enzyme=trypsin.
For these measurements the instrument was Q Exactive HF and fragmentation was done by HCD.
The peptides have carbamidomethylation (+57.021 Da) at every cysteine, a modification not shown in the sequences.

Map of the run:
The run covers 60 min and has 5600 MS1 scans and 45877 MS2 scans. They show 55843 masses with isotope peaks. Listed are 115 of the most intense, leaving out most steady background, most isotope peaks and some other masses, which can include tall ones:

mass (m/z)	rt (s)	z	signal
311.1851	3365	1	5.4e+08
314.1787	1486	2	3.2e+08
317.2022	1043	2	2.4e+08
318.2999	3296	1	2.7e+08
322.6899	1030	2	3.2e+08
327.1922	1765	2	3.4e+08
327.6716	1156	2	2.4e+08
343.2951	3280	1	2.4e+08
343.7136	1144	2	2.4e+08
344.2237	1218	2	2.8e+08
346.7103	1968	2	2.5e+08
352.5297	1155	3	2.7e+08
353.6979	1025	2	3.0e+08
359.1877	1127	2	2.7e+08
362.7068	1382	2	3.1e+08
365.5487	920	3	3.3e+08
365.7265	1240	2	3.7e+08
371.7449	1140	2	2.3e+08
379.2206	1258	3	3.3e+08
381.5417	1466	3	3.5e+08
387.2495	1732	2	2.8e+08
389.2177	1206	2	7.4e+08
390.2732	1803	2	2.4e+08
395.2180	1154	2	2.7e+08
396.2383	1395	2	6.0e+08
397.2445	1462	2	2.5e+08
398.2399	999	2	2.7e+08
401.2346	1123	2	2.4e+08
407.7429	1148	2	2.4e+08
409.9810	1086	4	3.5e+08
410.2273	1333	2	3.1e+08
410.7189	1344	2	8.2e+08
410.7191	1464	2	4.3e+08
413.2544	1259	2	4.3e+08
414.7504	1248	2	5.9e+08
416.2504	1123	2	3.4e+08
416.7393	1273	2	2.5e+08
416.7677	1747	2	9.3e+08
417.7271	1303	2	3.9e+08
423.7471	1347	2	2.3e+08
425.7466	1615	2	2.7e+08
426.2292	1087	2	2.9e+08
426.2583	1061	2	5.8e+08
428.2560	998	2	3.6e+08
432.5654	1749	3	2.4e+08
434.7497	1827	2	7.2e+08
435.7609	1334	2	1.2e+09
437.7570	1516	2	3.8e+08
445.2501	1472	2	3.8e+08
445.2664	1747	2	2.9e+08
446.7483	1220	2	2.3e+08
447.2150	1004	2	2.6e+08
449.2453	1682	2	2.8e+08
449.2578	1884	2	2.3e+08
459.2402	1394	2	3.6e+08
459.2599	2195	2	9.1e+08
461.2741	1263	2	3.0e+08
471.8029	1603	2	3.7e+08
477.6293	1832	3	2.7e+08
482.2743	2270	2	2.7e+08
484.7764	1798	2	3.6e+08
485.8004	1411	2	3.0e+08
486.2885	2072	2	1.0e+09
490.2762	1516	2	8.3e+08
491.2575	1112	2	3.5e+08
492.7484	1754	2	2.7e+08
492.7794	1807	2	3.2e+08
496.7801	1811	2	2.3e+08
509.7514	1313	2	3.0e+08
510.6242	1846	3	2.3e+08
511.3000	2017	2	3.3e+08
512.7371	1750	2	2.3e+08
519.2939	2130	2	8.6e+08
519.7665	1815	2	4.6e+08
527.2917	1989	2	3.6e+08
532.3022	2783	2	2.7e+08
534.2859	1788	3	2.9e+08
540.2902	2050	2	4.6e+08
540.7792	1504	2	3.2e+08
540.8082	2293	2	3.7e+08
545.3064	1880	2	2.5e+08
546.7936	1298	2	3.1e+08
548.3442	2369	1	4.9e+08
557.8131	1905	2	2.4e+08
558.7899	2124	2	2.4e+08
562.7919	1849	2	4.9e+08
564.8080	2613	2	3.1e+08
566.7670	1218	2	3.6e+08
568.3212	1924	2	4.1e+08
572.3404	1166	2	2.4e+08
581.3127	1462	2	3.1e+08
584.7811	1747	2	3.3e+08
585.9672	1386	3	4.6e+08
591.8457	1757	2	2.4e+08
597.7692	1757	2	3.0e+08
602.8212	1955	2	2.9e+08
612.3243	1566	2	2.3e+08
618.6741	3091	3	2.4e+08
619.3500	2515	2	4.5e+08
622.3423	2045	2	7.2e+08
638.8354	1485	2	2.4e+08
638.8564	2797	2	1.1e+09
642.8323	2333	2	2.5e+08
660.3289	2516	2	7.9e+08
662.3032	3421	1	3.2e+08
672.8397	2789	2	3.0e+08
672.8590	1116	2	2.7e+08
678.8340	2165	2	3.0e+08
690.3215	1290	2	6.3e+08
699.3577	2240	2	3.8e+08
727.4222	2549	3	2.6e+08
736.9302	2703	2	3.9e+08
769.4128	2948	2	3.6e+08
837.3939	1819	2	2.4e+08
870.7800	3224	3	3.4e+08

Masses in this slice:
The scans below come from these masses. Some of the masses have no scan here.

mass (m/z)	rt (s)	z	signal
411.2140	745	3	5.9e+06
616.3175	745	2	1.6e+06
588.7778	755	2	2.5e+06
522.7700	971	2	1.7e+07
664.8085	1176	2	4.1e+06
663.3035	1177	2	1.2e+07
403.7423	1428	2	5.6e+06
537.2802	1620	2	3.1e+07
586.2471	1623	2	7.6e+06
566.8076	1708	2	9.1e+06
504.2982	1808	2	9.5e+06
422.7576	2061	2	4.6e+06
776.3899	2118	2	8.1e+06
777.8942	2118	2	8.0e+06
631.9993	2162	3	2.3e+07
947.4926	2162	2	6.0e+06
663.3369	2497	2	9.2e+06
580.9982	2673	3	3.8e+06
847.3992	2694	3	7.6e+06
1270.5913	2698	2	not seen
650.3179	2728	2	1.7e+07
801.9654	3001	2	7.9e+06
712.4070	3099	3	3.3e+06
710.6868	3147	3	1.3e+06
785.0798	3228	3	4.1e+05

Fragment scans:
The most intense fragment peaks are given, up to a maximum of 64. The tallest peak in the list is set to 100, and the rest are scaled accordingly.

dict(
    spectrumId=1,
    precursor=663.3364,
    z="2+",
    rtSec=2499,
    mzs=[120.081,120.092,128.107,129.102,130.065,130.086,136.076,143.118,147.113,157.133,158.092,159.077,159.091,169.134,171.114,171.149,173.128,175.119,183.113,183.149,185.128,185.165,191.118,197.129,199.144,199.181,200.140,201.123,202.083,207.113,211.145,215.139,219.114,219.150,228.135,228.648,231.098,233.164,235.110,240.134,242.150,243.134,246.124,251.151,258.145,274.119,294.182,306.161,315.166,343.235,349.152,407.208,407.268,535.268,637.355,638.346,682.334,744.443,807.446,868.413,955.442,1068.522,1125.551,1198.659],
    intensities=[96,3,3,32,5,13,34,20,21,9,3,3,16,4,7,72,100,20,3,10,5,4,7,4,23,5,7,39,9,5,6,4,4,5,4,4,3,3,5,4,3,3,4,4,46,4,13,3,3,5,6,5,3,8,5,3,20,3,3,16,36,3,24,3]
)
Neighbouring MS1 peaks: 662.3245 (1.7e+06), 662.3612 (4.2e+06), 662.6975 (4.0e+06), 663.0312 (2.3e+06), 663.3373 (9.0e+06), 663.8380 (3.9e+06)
Labelled peaks:
mz,ion
175.119,y1 +R
306.161,y2 +M
407.208,y3 +T
535.268,y4 +Q
682.334,y5 +F
868.413,y6 +W
955.442,y7 +S
1068.522,y8 +L
1125.551,y9 +G
201.123,b2 +SL
258.145,b3 +G
158.092,y1-NH3
183.113,b2-H2O
240.134,b3-H2O
173.128,a2
143.118,internal-LG-CO
171.114,internal-LG
246.124,internal-SW-CO
274.119,internal-SW
120.081,imm F
159.091,imm W
ID: SLGLSWFQTMR
Confidence: very high
Runners-up: none found

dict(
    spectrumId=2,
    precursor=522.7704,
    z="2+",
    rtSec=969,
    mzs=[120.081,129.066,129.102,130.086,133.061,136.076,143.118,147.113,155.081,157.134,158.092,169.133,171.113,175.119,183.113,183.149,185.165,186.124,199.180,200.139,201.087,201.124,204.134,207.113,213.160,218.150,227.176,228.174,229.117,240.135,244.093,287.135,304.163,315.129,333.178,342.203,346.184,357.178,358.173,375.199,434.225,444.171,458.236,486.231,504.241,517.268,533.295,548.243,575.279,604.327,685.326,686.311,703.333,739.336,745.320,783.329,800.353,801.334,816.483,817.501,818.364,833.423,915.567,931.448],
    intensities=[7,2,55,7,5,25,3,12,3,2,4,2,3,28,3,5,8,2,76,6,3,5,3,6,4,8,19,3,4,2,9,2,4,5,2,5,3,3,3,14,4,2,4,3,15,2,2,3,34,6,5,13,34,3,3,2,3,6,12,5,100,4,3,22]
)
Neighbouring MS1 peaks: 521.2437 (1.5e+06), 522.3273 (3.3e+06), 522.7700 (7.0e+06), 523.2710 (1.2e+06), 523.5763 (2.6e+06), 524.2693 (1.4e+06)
Labelled peaks:
mz,ion
175.119,y1 +R
304.163,y2 +E
375.199,y3 +A
504.241,y4 +E
575.279,y5 +A
703.333,y6 +Q
818.364,y7 +D
931.448,y8 +L
227.176,b2 +LL
342.203,b3 +D
158.092,y1-NH3
287.135,y2-NH3
358.173,y3-NH3
486.231,y4-H2O
685.326,y6-H2O
686.311,y6-NH3
800.353,y7-H2O
801.334,y7-NH3
199.180,a2
201.087,internal-AE
201.124,internal-LD-CO
229.117,internal-LD
244.093,internal-DQ
315.129,internal-DQA
357.178,internal-LDQ
444.171,internal-DQAE
ID: LLDQAEAER
Confidence: very high
Runners-up: none found
Probably co-isolated: KVIVAVTDAK [z=2] - y1 147.113, y2 218.150, y3 333.178, y4 434.225, y5 533.295, y6 604.327, y8 816.483

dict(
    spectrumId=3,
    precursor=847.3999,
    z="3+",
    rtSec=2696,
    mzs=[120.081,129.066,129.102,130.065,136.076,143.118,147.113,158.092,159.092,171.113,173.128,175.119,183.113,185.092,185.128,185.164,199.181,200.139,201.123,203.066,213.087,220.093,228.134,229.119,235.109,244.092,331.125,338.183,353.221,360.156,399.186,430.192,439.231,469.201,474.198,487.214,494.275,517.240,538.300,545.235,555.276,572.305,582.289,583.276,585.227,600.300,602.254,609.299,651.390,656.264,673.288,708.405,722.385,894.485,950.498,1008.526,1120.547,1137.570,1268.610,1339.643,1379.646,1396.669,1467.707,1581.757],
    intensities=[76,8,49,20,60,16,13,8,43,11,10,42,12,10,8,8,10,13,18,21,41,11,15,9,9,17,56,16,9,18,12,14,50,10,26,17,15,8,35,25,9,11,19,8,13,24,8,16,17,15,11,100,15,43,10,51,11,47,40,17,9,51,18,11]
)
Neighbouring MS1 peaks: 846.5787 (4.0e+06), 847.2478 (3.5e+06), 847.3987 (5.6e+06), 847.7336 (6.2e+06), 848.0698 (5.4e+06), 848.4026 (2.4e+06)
Labelled peaks:
mz,ion
175.119,y1 +R
338.183,y2 +Y
439.231,y3 +T
538.300,y4 +V
708.405,y6 +GL
894.485,y7 +W
1008.526,y8 +N
1137.570,y9 +E
1268.610,y10 +M
1339.643,y11 +A
1396.669,y12 +G
1467.707,y13 +A
1581.757,y14 +N
203.066,b2 +SD
331.125,b3 +Q
430.192,b4 +V
487.214,b5 +G
600.300,b6 +L
158.092,y1-NH3
1120.547,y9-NH3
1379.646,y12-NH3
469.201,b5-H2O
582.289,b6-H2O
583.276,b6-NH3
572.305,a6
129.066,internal-AG
143.118,internal-GL-CO
171.113,internal-GL
173.128,internal-VT-CO
183.113,internal-VT-H2O
185.092,internal-PD-CO
200.139,internal-QV-CO
201.123,internal-VT
213.087,internal-PD
228.134,internal-QV
244.092,internal-DQ
360.156,internal-PDF
474.198,internal-PDFN
545.235,internal-PDFNA
602.254,internal-PDFNAG
120.081,imm F
136.076,imm Y
159.092,imm W
ID: SDQVGLPDFNAGAMENWGLVTYR
Confidence: very high
Runners-up: none found

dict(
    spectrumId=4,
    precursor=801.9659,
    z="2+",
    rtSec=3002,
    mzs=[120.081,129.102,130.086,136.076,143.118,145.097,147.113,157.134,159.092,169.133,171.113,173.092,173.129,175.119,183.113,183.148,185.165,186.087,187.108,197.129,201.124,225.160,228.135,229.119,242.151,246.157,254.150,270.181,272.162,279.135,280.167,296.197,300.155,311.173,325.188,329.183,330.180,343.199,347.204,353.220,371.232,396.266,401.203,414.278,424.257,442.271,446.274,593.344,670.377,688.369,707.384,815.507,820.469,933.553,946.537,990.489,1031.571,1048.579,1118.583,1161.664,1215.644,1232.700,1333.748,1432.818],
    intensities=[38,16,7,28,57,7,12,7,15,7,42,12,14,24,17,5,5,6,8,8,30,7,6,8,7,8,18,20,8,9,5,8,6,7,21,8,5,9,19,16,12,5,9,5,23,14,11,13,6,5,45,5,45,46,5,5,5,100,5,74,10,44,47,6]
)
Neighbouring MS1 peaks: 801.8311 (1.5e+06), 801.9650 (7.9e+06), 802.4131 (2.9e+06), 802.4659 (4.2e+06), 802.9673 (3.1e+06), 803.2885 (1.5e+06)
Labelled peaks:
mz,ion
175.119,y1 +R
246.157,y2 +A
347.204,y3 +T
446.274,y4 +V
593.344,y5 +F
707.384,y6 +N
820.469,y7 +L
933.553,y8 +L
1048.579,y9 +D
1161.664,y10 +I
1232.700,y11 +A
1333.748,y12 +T
1432.818,y13 +V
171.113,b2 +GI
270.181,b3 +V
371.232,b4 +T
442.271,b5 +A
670.377,b7 +ID
330.180,y3-NH3
353.220,b4-H2O
424.257,b5-H2O
143.118,a2
145.097,internal-TA-CO
173.092,internal-TA
173.129,internal-VT-CO
183.113,internal-VT-H2O
201.124,internal-VT
228.135,internal-LN
229.119,internal-ID
254.150,internal-VTA-H2O
272.162,internal-VTA
300.155,internal-AID
401.203,internal-TAID
120.081,imm F
ID: GIVTAIDLLNFVTAR
Confidence: very high
Runners-up: none found

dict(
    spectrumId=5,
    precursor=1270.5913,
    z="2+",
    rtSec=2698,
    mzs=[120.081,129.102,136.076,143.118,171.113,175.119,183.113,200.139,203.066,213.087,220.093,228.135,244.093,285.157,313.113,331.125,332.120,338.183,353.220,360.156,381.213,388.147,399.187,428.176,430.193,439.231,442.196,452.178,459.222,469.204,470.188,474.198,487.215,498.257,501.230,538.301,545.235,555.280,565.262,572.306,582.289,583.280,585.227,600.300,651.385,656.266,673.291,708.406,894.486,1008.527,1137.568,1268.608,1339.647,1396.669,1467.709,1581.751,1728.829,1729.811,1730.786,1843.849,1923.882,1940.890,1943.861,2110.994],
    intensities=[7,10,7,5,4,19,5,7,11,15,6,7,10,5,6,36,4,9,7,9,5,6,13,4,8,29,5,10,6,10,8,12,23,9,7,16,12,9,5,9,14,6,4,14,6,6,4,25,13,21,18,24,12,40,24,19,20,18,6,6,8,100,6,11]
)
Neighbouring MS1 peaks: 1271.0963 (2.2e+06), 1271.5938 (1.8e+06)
Same neutral mass as scan 3, at another charge and at about the same time. The peaks in common include scan 3's y7, y8, y9, y10, y11, y12, y13 and y14.
Labelled peaks:
mz,ion
175.119,y1 +R
338.183,y2 +Y
439.231,y3 +T
538.301,y4 +V
651.385,y5 +L
708.406,y6 +G
894.486,y7 +W
1008.527,y8 +N
1137.568,y9 +E
1268.608,y10 +M
1339.647,y11 +A
1396.669,y12 +G
1467.709,y13 +A
1581.751,y14 +N
1728.829,y15 +F
1843.849,y16 +D
1940.890,y17 +P
2110.994,y19 +GL
203.066,b2 +SD
331.125,b3 +Q
430.193,b4 +V
487.215,b5 +G
600.300,b6 +L
1923.882,y17-NH3
313.113,b3-H2O
469.204,b5-H2O
470.188,b5-NH3
582.289,b6-H2O
459.222,a5
572.306,a6
143.118,internal-GL-CO
171.113,internal-GL
200.139,internal-QV-CO
213.087,internal-PD
228.135,internal-QV
244.093,internal-DQ
285.157,internal-QVG
360.156,internal-PDF
474.198,internal-PDFN
545.235,internal-PDFNA
120.081,imm F
136.076,imm Y
ID: SDQVGLPDFNAGAMENWGLVTYR
Confidence: very high
Runners-up: none found

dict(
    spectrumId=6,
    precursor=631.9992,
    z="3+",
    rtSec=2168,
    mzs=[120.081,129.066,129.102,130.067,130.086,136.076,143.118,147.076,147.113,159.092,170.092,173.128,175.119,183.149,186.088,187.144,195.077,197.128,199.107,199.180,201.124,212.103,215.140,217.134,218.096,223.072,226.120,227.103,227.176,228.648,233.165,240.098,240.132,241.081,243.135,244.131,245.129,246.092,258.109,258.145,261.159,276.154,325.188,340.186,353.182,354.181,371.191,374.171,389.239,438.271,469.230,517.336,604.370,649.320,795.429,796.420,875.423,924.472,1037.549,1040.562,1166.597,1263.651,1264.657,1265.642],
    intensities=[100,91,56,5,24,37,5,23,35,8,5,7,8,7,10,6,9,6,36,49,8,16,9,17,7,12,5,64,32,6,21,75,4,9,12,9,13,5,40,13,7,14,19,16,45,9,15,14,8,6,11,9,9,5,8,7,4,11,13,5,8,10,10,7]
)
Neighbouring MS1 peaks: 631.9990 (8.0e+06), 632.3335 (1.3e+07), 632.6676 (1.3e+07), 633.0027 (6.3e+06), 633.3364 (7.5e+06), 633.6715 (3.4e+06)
Labelled peaks:
mz,ion
147.113,y1 +K
276.154,y2 +E
389.239,y3 +I
517.336,y4 +K
795.429,y6 +YD
924.472,y7 +E
1037.549,y8 +I
1166.597,y9 +E
1263.651,y10 +P
258.109,b2 +EQ
371.191,b3 +L
129.102,y1-H2O
130.086,y1-NH3
258.145,y2-H2O
130.067,y2-NH3++
240.098,b2-H2O
241.081,b2-NH3
353.182,b3-H2O
199.107,internal-PE-CO
199.180,internal-LI-CO
215.140,internal-EI-CO
217.134,internal-FP-CO
227.103,internal-PE
227.176,internal-LI
233.165,internal-IF-CO
243.135,internal-EI
244.131,internal-DK
245.129,internal-FP
261.159,internal-IF
340.186,internal-PEI
374.171,internal-FPE
469.230,internal-PEIE
120.081,imm F
136.076,imm Y
1264.657,y10 iso1
ID: EQLIFPEIEYDKIEK
Confidence: very high
Runners-up: none found

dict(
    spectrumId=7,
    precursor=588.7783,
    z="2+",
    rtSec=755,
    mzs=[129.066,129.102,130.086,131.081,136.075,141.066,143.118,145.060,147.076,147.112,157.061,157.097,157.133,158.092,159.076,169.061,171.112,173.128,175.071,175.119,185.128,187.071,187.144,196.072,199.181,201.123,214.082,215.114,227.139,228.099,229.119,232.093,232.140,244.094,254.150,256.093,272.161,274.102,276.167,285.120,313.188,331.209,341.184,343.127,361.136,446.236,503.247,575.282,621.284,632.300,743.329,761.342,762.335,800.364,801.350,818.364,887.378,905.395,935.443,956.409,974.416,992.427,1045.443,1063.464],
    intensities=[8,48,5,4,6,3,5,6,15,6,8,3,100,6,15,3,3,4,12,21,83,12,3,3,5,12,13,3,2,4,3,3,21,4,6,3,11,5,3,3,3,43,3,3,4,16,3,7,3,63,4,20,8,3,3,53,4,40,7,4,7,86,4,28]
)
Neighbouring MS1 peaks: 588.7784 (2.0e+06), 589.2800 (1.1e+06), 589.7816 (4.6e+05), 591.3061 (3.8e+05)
Labelled peaks: nothing assigned
ID: no reliable match

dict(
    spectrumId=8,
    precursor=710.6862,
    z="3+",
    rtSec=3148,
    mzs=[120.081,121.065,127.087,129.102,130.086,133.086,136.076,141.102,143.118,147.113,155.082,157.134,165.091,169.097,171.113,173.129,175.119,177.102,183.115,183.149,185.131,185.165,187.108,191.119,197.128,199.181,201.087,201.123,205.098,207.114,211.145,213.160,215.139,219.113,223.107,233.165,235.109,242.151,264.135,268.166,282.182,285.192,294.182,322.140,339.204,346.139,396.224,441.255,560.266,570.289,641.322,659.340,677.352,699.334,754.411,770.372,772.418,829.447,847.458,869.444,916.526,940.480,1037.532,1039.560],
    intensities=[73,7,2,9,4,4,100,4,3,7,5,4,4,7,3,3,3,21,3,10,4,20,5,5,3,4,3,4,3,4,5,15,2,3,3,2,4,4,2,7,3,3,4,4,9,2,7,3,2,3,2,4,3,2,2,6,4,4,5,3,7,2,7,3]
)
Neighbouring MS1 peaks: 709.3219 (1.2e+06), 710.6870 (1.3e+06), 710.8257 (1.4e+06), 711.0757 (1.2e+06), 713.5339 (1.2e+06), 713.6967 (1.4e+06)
Labelled peaks: nothing assigned
ID: no confident match

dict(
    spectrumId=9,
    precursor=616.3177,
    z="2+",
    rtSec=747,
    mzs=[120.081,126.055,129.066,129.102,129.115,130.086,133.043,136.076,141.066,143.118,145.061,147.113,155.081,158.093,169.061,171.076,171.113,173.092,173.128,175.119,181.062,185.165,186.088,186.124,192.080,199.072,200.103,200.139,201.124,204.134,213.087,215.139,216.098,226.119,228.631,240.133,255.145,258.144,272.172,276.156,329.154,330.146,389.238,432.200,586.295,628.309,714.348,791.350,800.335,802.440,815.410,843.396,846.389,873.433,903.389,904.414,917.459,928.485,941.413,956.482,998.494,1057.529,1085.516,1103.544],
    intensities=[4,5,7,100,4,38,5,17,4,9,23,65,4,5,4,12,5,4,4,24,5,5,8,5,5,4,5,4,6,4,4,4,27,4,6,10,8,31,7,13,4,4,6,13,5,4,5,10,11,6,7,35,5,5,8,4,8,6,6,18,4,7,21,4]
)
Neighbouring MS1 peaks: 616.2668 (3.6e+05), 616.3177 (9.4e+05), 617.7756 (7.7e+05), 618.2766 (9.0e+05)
Labelled peaks:
mz,ion
147.113,y1 +K
276.156,y2 +E
389.238,y3 +L
802.440,y6 +RQE
917.459,y7 +D
145.061,b2 +SG
216.098,b3 +A
586.295,b6 +VDR
714.348,b7 +Q
843.396,b8 +E
956.482,b9 +L
1085.516,b10 +E
129.102,y1-H2O
130.086,y1-NH3
258.144,y2-H2O
928.485,a9
1057.529,a10
129.066,internal-GA
143.118,internal-AV-CO
171.113,internal-AV
129.115,imm R
ID: SGAVDRQELEK
Confidence: very high
Runners-up: none found

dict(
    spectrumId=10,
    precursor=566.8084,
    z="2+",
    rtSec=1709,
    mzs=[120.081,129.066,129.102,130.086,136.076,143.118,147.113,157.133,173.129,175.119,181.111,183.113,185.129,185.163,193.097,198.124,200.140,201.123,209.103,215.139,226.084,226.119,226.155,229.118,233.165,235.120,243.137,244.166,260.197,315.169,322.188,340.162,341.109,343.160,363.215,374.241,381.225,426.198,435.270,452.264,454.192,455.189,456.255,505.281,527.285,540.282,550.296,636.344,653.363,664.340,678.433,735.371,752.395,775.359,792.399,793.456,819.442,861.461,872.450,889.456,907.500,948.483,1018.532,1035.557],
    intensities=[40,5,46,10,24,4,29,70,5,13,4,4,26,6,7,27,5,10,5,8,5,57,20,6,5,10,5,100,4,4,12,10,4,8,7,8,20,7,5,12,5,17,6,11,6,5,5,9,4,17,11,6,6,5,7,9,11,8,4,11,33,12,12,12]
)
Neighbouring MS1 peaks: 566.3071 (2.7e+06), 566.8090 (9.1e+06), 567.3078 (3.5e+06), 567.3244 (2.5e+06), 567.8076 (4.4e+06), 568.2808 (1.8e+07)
Labelled peaks:
mz,ion
147.113,y1 +K
244.166,y2 +P
381.225,y3 +H
452.264,y4 +A
678.433,y6 +LL
793.456,y7 +D
907.500,y8 +N
1035.557,y9 +Q
226.119,b2 +PQ
340.162,b3 +N
455.189,b4 +D
752.395,b7 +LLA
889.456,b8 +H
129.102,y1-H2O
130.086,y1-NH3
226.155,y2-H2O
363.215,y3-H2O
1018.532,y9-NH3
735.371,b7-NH3
198.124,a2
861.461,a8
157.133,internal-LA-CO
185.129,internal-LA
201.123,internal-DL-CO
209.103,internal-AH
229.118,internal-DL
235.120,internal-HP
322.188,internal-LAH
343.160,internal-NDL
435.270,internal-LLAH
ID: PQNDLLAHPK
Confidence: very high
Runners-up: none found

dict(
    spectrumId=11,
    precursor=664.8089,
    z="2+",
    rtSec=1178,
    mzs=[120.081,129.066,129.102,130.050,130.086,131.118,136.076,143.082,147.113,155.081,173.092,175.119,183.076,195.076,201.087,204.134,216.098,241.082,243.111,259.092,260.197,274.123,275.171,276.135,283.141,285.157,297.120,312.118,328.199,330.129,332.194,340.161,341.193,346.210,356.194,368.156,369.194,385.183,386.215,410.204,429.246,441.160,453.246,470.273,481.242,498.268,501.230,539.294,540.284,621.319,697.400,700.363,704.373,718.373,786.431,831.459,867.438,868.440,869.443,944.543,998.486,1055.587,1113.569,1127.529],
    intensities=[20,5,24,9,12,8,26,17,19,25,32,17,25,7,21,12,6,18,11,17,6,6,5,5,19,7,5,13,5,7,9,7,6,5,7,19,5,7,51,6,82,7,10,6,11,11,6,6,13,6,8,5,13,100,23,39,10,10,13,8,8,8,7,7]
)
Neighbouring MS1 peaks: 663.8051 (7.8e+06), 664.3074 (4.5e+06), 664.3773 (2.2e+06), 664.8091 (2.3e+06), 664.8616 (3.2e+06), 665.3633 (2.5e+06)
Labelled peaks:
mz,ion
147.113,y1 +K
275.171,y2 +Q
332.194,y3 +G
429.246,y4 +P
704.373,y6 +FQ
867.438,y7 +Y
201.087,b2 +EA
330.129,b3 +E
129.102,y1-H2O
130.086,y1-NH3
183.076,b2-H2O
312.118,b3-H2O
441.160,b4-H2O
173.092,a2
283.141,internal-QPG
120.081,imm F
136.076,imm Y
868.440,y7 iso1
869.443,y7 iso2
ID: EAEEYFQPGQK selected as M+3
Confidence: very high
Runners-up: none found

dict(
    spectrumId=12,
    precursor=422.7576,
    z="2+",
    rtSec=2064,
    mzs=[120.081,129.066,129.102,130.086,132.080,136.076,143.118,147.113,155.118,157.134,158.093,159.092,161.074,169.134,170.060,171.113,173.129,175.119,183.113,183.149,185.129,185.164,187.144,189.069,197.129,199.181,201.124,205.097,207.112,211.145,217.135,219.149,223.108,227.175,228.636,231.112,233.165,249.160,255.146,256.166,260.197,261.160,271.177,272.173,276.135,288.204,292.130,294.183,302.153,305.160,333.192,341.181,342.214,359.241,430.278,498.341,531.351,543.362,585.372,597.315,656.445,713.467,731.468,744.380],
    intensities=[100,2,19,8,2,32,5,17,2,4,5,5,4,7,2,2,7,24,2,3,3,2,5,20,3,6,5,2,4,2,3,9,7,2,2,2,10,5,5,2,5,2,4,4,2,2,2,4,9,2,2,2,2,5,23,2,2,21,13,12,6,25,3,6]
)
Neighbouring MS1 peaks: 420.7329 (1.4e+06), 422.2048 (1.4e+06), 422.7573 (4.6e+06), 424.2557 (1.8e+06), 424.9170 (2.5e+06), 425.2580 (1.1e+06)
Labelled peaks:
mz,ion
175.119,y1 +R
288.204,y2 +L
359.241,y3 +A
430.278,y4 +A
543.362,y5 +L
656.445,y6 +L
713.467,y7 +G
189.069,b2 +MG
302.153,b3 +L
158.093,y1-NH3
271.177,y2-NH3
342.214,y3-NH3
161.074,a2
256.166,internal-LAA
ID: MGLLAALR
Confidence: very high
Runners-up: none found

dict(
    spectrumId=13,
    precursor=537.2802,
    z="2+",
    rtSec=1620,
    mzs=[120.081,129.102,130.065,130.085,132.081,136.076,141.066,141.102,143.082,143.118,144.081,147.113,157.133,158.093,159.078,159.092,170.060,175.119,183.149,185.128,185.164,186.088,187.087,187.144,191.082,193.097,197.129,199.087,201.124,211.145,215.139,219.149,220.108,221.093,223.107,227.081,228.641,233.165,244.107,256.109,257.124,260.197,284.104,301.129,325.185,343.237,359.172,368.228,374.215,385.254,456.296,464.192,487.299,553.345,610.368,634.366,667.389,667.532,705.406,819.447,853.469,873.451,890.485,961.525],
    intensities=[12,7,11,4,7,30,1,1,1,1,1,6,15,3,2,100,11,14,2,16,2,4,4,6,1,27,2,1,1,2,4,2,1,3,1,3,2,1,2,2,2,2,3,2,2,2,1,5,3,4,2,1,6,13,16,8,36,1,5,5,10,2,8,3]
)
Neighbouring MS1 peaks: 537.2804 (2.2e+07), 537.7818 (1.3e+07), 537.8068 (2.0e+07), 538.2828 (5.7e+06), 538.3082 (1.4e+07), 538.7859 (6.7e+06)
Labelled peaks:
mz,ion
175.119,y1 +R
385.254,y3 +PI
456.296,y4 +A
553.345,y5 +P
610.368,y6 +G
667.389,y7 +G
853.469,y8 +W
221.093,b2 +GY
464.192,b4 +WG
158.093,y1-NH3
368.228,y3-NH3
193.097,a2
183.149,internal-PI-CO
211.145,internal-PI
244.107,internal-WG
301.129,internal-WGG
136.076,imm Y
159.092,imm W
ID: GYWGGPAPIR
Confidence: very high
Runners-up: none found
Probably co-isolated: LAANAFLAQR [z=2] - b2 185.128, y3 374.215, y4 487.299, y5 634.366, y6 705.406, y7 819.447, y8 890.485, y9 961.525

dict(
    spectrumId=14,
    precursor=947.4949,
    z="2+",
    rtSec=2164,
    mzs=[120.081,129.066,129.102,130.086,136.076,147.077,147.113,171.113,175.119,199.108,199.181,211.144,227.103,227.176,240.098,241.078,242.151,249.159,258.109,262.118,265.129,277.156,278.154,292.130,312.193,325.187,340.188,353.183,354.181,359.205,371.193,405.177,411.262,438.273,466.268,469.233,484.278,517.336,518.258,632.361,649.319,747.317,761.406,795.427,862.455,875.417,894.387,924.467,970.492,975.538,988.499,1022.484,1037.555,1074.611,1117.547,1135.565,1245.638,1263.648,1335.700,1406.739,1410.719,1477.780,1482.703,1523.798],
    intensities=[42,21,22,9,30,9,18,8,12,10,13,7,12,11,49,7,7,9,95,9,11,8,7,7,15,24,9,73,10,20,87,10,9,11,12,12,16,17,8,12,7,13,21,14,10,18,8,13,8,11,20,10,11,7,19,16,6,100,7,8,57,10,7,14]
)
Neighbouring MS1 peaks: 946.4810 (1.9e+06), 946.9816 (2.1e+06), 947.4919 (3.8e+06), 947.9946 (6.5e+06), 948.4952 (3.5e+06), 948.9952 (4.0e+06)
Same neutral mass as scan 6, in a different charge state and at about the same time. The peaks in common include scan 6's b2, b3, y1, y4, y6, y7, y8 and y10.
Labelled peaks:
mz,ion
147.113,y1 +K
517.336,y4 +KIE
632.361,y5 +D
795.427,y6 +Y
924.467,y7 +E
1037.555,y8 +I
1263.648,y10 +PE
1410.719,y11 +F
1523.798,y12 +I
258.109,b2 +EQ
371.193,b3 +L
484.278,b4 +I
129.102,y1-H2O
130.086,y1-NH3
1245.638,y10-H2O
240.098,b2-H2O
353.183,b3-H2O
466.268,b4-H2O
199.108,internal-PE-CO
199.181,internal-LI-CO
227.103,internal-PE
227.176,internal-LI
242.151,internal-QL
340.188,internal-PEI
469.233,internal-PEIE
747.317,internal-PEIEYD
120.081,imm F
136.076,imm Y
ID: EQLIFPEIEYDKIEK
Confidence: very high
Runners-up: none found

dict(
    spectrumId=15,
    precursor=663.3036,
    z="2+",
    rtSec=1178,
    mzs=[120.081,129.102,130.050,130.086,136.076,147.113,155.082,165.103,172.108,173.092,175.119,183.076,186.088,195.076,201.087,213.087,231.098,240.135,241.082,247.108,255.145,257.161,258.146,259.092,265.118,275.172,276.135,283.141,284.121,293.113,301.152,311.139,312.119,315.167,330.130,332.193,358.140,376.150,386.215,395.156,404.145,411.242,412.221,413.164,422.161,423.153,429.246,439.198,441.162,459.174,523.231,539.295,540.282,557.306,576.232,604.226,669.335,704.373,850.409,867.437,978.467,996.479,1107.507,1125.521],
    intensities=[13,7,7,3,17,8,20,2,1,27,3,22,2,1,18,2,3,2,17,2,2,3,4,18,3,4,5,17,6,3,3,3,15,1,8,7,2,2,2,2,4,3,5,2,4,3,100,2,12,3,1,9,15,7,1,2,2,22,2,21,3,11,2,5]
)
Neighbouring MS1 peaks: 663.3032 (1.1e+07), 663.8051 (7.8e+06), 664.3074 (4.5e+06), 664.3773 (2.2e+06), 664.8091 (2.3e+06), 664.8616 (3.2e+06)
Labelled peaks:
mz,ion
147.113,y1 +K
275.172,y2 +Q
332.193,y3 +G
429.246,y4 +P
557.306,y5 +Q
704.373,y6 +F
867.437,y7 +Y
996.479,y8 +E
1125.521,y9 +E
201.087,b2 +EA
330.130,b3 +E
459.174,b4 +E
129.102,y1-H2O
130.086,y1-NH3
257.161,y2-H2O
258.146,y2-NH3
315.167,y3-NH3
412.221,y4-NH3
540.282,y5-NH3
850.409,y7-NH3
978.467,y8-H2O
1107.507,y9-H2O
183.076,b2-H2O
312.119,b3-H2O
441.162,b4-H2O
604.226,b5-H2O
173.092,a2
155.082,internal-PG
186.088,internal-GQ
231.098,internal-EE-CO
241.082,internal-EE-H2O
259.092,internal-EE
265.118,internal-EY-CO
276.135,internal-FQ
283.141,internal-QPG
293.113,internal-EY
311.139,internal-YF
439.198,internal-YFQ
120.081,imm F
136.076,imm Y
ID: EAEEYFQPGQK
Confidence: very high
Runners-up: none found

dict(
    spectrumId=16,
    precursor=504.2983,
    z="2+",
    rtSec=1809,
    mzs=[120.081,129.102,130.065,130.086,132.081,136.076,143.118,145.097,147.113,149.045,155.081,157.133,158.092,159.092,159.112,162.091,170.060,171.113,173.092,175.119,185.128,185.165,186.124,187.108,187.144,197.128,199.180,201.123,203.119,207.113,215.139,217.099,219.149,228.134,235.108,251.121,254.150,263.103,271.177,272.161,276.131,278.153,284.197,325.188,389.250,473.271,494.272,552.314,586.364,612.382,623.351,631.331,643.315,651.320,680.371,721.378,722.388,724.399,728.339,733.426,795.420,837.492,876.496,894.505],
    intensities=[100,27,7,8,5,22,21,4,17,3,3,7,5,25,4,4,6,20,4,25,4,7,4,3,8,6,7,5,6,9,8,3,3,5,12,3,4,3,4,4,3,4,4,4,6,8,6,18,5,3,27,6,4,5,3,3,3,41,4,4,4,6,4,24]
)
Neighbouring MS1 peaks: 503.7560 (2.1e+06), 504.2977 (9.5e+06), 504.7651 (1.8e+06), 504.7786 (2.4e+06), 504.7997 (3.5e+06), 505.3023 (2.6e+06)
Labelled peaks:
mz,ion
175.119,y1 +R
389.250,y3 +TL
552.314,y4 +Y
623.351,y5 +A
724.399,y6 +T
894.505,y8 +GL
171.113,b2 +LG
284.197,b3 +L
158.092,y1-NH3
271.177,y2-NH3
876.496,y8-H2O
143.118,a2
254.150,internal-GLT-H2O
272.161,internal-GLT
136.076,imm Y
ID: LGLTAYTLR
Confidence: very high
Runners-up: none found

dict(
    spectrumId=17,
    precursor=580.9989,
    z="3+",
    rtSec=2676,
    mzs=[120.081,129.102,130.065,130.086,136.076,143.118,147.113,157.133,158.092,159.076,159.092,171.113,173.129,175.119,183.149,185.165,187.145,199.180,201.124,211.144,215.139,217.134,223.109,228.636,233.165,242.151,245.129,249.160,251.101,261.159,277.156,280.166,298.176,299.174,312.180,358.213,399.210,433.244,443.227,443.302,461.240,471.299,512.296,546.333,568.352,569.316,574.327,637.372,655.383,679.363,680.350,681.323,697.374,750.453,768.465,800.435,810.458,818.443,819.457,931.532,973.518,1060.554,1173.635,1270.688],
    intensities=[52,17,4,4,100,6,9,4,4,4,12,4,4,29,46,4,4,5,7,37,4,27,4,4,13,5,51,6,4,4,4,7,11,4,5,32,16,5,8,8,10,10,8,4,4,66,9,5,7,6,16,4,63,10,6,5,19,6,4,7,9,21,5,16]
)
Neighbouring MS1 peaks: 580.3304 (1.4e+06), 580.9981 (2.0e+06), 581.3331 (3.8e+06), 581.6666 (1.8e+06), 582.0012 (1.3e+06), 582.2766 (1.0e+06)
Labelled peaks:
mz,ion
175.119,y1 +R
312.180,y2 +H
399.210,y3 +S
512.296,y4 +L
569.316,y5 +G
697.374,y6 +Q
810.458,y7 +I
973.518,y8 +Y
1060.554,y9 +S
1173.635,y10 +L
1270.688,y11 +P
211.144,b2 +LP
358.213,b3 +F
471.299,b4 +I
568.352,b5 +P
768.465,b7 +LS
931.532,b8 +Y
158.092,y1-NH3
679.363,y6-H2O
680.350,y6-NH3
750.453,b7-H2O
183.149,a2
443.302,a4
143.118,internal-GL-CO
171.113,internal-GL
173.129,internal-LS-CO
201.124,internal-LS
217.134,internal-PF-CO
223.109,internal-SY-CO
233.165,internal-FI-CO
242.151,internal-IQ
245.129,internal-PF
249.160,internal-YI-CO
251.101,internal-SY
261.159,internal-FI
277.156,internal-YI
280.166,internal-PLS-H2O
298.176,internal-PLS
299.174,internal-IQG
461.240,internal-PLSY
574.327,internal-PLSYI
655.383,internal-PFIPLS
120.081,imm F
136.076,imm Y
ID: LPFIPLSYIQGLSHR
Confidence: very high
Runners-up: none found

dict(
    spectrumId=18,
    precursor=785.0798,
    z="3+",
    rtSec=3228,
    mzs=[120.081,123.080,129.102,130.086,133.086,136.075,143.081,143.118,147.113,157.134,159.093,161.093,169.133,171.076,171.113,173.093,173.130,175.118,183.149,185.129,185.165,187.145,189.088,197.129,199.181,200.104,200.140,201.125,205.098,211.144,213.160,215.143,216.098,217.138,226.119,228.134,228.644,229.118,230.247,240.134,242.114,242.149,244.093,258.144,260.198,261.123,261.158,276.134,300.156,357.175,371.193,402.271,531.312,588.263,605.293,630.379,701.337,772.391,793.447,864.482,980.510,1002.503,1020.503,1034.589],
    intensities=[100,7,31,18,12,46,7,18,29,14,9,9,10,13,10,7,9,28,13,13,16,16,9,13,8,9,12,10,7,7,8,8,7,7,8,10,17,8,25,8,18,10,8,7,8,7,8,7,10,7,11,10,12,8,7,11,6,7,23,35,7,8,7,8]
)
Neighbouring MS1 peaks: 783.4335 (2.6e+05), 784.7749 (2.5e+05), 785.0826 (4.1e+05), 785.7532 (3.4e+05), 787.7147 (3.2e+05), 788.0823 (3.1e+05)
Labelled peaks:
mz,ion
147.113,y1 +K
260.198,y2 +I
402.271,y4 +AA
531.312,y5 +E
630.379,y6 +V
793.447,y7 +Y
864.482,y8 +A
1034.589,y10 +GI
189.088,b2 +ST
588.263,b6
701.337,b7 +I
772.391,b8 +A
1020.503,b10 +FT
129.102,y1-H2O
130.086,y1-NH3
171.076,b2-H2O
242.114,b3-H2O
1002.503,b10-H2O
161.093,a2
143.081,internal-AA
143.118,internal-GI-CO
157.134,internal-IA-CO
171.113,internal-GI
173.093,internal-TA
185.129,internal-IA
200.104,internal-AQ
201.125,internal-VE-CO
229.118,internal-VE
242.149,internal-GIA
244.093,internal-ADG
300.156,internal-IAD
357.175,internal-IADG
371.193,internal-QEI
120.081,imm F
136.075,imm Y
ID: STAAQEIAFTIADGIAYVEAAIK
Confidence: very high
Runners-up: none found

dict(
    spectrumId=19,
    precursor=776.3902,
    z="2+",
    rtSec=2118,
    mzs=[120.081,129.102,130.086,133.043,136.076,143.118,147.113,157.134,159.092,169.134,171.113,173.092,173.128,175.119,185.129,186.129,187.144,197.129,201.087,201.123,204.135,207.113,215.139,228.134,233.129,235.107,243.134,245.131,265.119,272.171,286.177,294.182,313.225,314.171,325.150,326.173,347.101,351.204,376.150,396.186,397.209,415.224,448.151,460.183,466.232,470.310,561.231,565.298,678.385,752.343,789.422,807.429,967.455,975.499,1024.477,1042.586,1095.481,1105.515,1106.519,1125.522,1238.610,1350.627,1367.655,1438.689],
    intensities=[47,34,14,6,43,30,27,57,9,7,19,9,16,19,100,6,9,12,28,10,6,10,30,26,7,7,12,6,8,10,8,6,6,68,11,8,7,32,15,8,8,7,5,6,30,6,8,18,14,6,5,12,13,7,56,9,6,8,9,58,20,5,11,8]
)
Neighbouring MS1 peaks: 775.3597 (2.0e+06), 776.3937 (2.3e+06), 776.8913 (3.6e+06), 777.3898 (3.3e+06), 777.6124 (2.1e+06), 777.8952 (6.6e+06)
Labelled peaks:
mz,ion
147.113,y1 +K
294.182,y2 +F
351.204,y3 +G
466.232,y4 +D
565.298,y5 +V
678.385,y6 +L
807.429,y7 +E
967.455,y8 +C
1024.477,y9 +G
1125.522,y10 +T
1238.610,y11 +L
1367.655,y12 +E
1438.689,y13 +A
185.129,b2 +IA
314.171,b3 +E
129.102,y1-H2O
130.086,y1-NH3
789.422,y7-H2O
1350.627,y12-NH3
157.134,a2
286.177,a3
173.092,internal-AE-CO
187.144,internal-LT-CO
197.129,internal-LT-H2O
201.087,internal-AE
215.139,internal-LT
243.134,internal-EL
347.101,internal-GCE
448.151,internal-TGCE
120.081,imm F
133.043,imm C(cam)
ID: IAELTGCELVDGFK
Confidence: very high
Runners-up: none found

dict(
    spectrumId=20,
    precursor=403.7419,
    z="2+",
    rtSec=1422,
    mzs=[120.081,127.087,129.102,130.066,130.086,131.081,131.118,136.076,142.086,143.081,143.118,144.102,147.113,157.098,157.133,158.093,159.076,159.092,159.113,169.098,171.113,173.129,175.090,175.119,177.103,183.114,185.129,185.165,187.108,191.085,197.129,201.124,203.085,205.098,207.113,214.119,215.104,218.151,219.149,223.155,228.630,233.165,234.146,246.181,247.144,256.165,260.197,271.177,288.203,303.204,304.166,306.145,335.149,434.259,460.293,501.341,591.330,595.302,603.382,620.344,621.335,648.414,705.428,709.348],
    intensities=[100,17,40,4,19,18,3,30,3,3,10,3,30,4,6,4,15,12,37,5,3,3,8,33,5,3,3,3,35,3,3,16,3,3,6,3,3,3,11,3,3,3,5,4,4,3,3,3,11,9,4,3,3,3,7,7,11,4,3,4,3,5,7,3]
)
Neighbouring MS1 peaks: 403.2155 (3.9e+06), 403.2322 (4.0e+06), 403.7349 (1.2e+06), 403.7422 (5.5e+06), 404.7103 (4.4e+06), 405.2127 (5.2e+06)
Labelled peaks:
mz,ion
147.113,y1 +K
246.181,y2 +V
303.204,y3 +G
501.341,y5 +VV
648.414,y6 +F
705.428,y7 +G
159.076,b2 +TG
306.145,b3 +F
129.102,y1-H2O
130.086,y1-NH3
131.081,a2
256.165,internal-VVG
304.166,internal-GFV
120.081,imm F
ID: TGFVVGVK
Confidence: high
Runners-up: none found

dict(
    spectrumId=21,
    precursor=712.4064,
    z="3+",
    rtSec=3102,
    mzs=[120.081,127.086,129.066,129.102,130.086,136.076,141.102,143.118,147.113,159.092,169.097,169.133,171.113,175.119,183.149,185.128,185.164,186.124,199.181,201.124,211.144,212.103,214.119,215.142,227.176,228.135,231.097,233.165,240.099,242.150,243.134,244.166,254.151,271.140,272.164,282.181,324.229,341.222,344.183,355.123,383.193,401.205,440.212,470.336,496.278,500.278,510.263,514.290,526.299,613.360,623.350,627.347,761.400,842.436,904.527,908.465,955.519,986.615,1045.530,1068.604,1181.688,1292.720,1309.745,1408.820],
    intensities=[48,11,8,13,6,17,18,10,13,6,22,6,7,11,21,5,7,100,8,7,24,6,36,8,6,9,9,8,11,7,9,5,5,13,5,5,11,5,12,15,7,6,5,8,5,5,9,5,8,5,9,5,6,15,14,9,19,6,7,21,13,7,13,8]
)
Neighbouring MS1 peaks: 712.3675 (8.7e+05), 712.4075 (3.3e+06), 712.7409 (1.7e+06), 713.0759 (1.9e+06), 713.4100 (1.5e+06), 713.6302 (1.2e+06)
Labelled peaks:
mz,ion
147.113,y1 +K
526.299,y4 +HLE
627.347,y5 +T
842.436,y7 +NT
955.519,y8 +I
1068.604,y9 +I
1181.688,y10 +I
1309.745,y11 +Q
1408.820,y12 +V
214.119,b2 +NV
271.140,b3 +G
129.102,y1-H2O
130.086,y1-NH3
1292.720,y11-NH3
186.124,a2
344.183,internal-LTE
401.205,internal-GLTE
ID: NVGLTELVQIIINTTHLEK
Confidence: very high
Runners-up: none found

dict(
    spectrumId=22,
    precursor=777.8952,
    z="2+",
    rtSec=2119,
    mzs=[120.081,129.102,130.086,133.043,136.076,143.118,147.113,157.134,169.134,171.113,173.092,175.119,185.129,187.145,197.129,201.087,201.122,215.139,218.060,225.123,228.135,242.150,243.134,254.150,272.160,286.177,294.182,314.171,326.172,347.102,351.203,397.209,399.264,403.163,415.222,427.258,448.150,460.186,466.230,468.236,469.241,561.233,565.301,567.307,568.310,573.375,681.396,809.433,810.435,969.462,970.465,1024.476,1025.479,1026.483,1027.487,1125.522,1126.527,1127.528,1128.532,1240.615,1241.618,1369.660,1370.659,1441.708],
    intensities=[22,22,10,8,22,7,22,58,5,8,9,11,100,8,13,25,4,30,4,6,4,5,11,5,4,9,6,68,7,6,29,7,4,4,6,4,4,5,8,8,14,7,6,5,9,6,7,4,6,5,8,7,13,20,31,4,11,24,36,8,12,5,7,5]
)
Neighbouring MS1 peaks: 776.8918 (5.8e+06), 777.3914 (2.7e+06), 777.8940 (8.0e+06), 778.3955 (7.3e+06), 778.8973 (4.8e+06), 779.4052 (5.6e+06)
Labelled peaks:
mz,ion
147.113,y1 +K
294.182,y2 +F
351.203,y3 +G
466.230,y4 +D
565.301,y5 +V
1024.476,y9
1125.522,y10 +T
185.129,b2 +IA
314.171,b3 +E
427.258,b4 +L
129.102,y1-H2O
130.086,y1-NH3
157.134,a2
286.177,a3
173.092,internal-AE-CO
187.145,internal-LT-CO
197.129,internal-LT-H2O
201.087,internal-AE
215.139,internal-LT
218.060,internal-GC
225.123,internal-EL-H2O
243.134,internal-EL
254.150,internal-LTG-H2O
272.160,internal-LTG
347.102,internal-GCE
403.163,internal-CEL
415.222,internal-AELT
448.150,internal-TGCE
460.186,internal-GCEL
120.081,imm F
133.043,imm C(cam)
1025.479,y9 iso1
1026.483,y9 iso2
1027.487,y9 iso3
1126.527,y10 iso1
1127.528,y10 iso2
1128.532,y10 iso3
ID: IAELTGCELVDGFK selected as M+3
Confidence: very high
Runners-up: none found

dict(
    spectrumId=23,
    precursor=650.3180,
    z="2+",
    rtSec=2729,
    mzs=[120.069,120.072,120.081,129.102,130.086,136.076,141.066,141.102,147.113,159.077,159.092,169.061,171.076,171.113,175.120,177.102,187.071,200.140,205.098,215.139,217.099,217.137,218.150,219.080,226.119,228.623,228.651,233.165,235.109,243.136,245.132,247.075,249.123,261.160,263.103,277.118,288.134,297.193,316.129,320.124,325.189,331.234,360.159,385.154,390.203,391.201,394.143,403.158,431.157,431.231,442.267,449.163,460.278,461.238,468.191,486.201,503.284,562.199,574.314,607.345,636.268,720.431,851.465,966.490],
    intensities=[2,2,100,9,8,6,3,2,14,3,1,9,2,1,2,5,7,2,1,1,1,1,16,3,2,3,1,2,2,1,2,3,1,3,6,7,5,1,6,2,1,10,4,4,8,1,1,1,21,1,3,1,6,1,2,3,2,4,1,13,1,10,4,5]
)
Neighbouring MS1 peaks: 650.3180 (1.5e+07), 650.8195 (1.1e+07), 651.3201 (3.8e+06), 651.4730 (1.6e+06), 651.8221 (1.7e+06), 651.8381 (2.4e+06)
Labelled peaks:
mz,ion
147.113,y1 +K
218.150,y2 +A
331.234,y3 +L
460.278,y4 +E
607.345,y5 +F
720.431,y6 +L
851.465,y7 +M
966.490,y8 +D
187.071,b2 +EG
449.163,b4 +FD
129.102,y1-H2O
130.086,y1-NH3
200.140,y2-H2O
442.267,y4-H2O
169.061,b2-H2O
316.129,b3-H2O
431.157,b4-H2O
562.199,b5-H2O
159.077,a2
177.102,internal-GF-CO
205.098,internal-GF
215.139,internal-EL-CO
217.137,internal-ML-CO
219.080,internal-DM-CO
233.165,internal-LF-CO
235.109,internal-FD-CO
243.136,internal-EL
245.132,internal-ML
247.075,internal-DM
249.123,internal-FE-CO
261.160,internal-LF
263.103,internal-FD
277.118,internal-FE
320.124,internal-GFD
360.159,internal-DML
390.203,internal-LFE
394.143,internal-FDM
461.238,internal-FELA
503.284,internal-LFEL
120.081,imm F
ID: EGFDMLFELAK
Confidence: very high
Runners-up: none found

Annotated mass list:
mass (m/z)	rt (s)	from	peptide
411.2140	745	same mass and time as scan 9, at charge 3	SGAVDRQELEK
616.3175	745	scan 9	SGAVDRQELEK
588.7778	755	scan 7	no label
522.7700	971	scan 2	LLDQAEAER
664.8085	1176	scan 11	EAEEYFQPGQK selected as M+3
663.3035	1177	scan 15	EAEEYFQPGQK
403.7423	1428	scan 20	TGFVVGVK
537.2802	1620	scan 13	GYWGGPAPIR
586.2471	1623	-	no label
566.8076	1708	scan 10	PQNDLLAHPK
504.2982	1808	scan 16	LGLTAYTLR
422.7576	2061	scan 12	MGLLAALR
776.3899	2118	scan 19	IAELTGCELVDGFK
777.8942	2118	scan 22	IAELTGCELVDGFK selected as M+3
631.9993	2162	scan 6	EQLIFPEIEYDKIEK
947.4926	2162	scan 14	EQLIFPEIEYDKIEK
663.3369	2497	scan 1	SLGLSWFQTMR
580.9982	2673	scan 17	LPFIPLSYIQGLSHR
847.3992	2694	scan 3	SDQVGLPDFNAGAMENWGLVTYR
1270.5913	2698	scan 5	SDQVGLPDFNAGAMENWGLVTYR
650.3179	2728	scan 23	EGFDMLFELAK
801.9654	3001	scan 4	GIVTAIDLLNFVTAR
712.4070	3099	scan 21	NVGLTELVQIIINTTHLEK
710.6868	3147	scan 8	no label
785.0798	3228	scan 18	STAAQEIAFTIADGIAYVEAAIK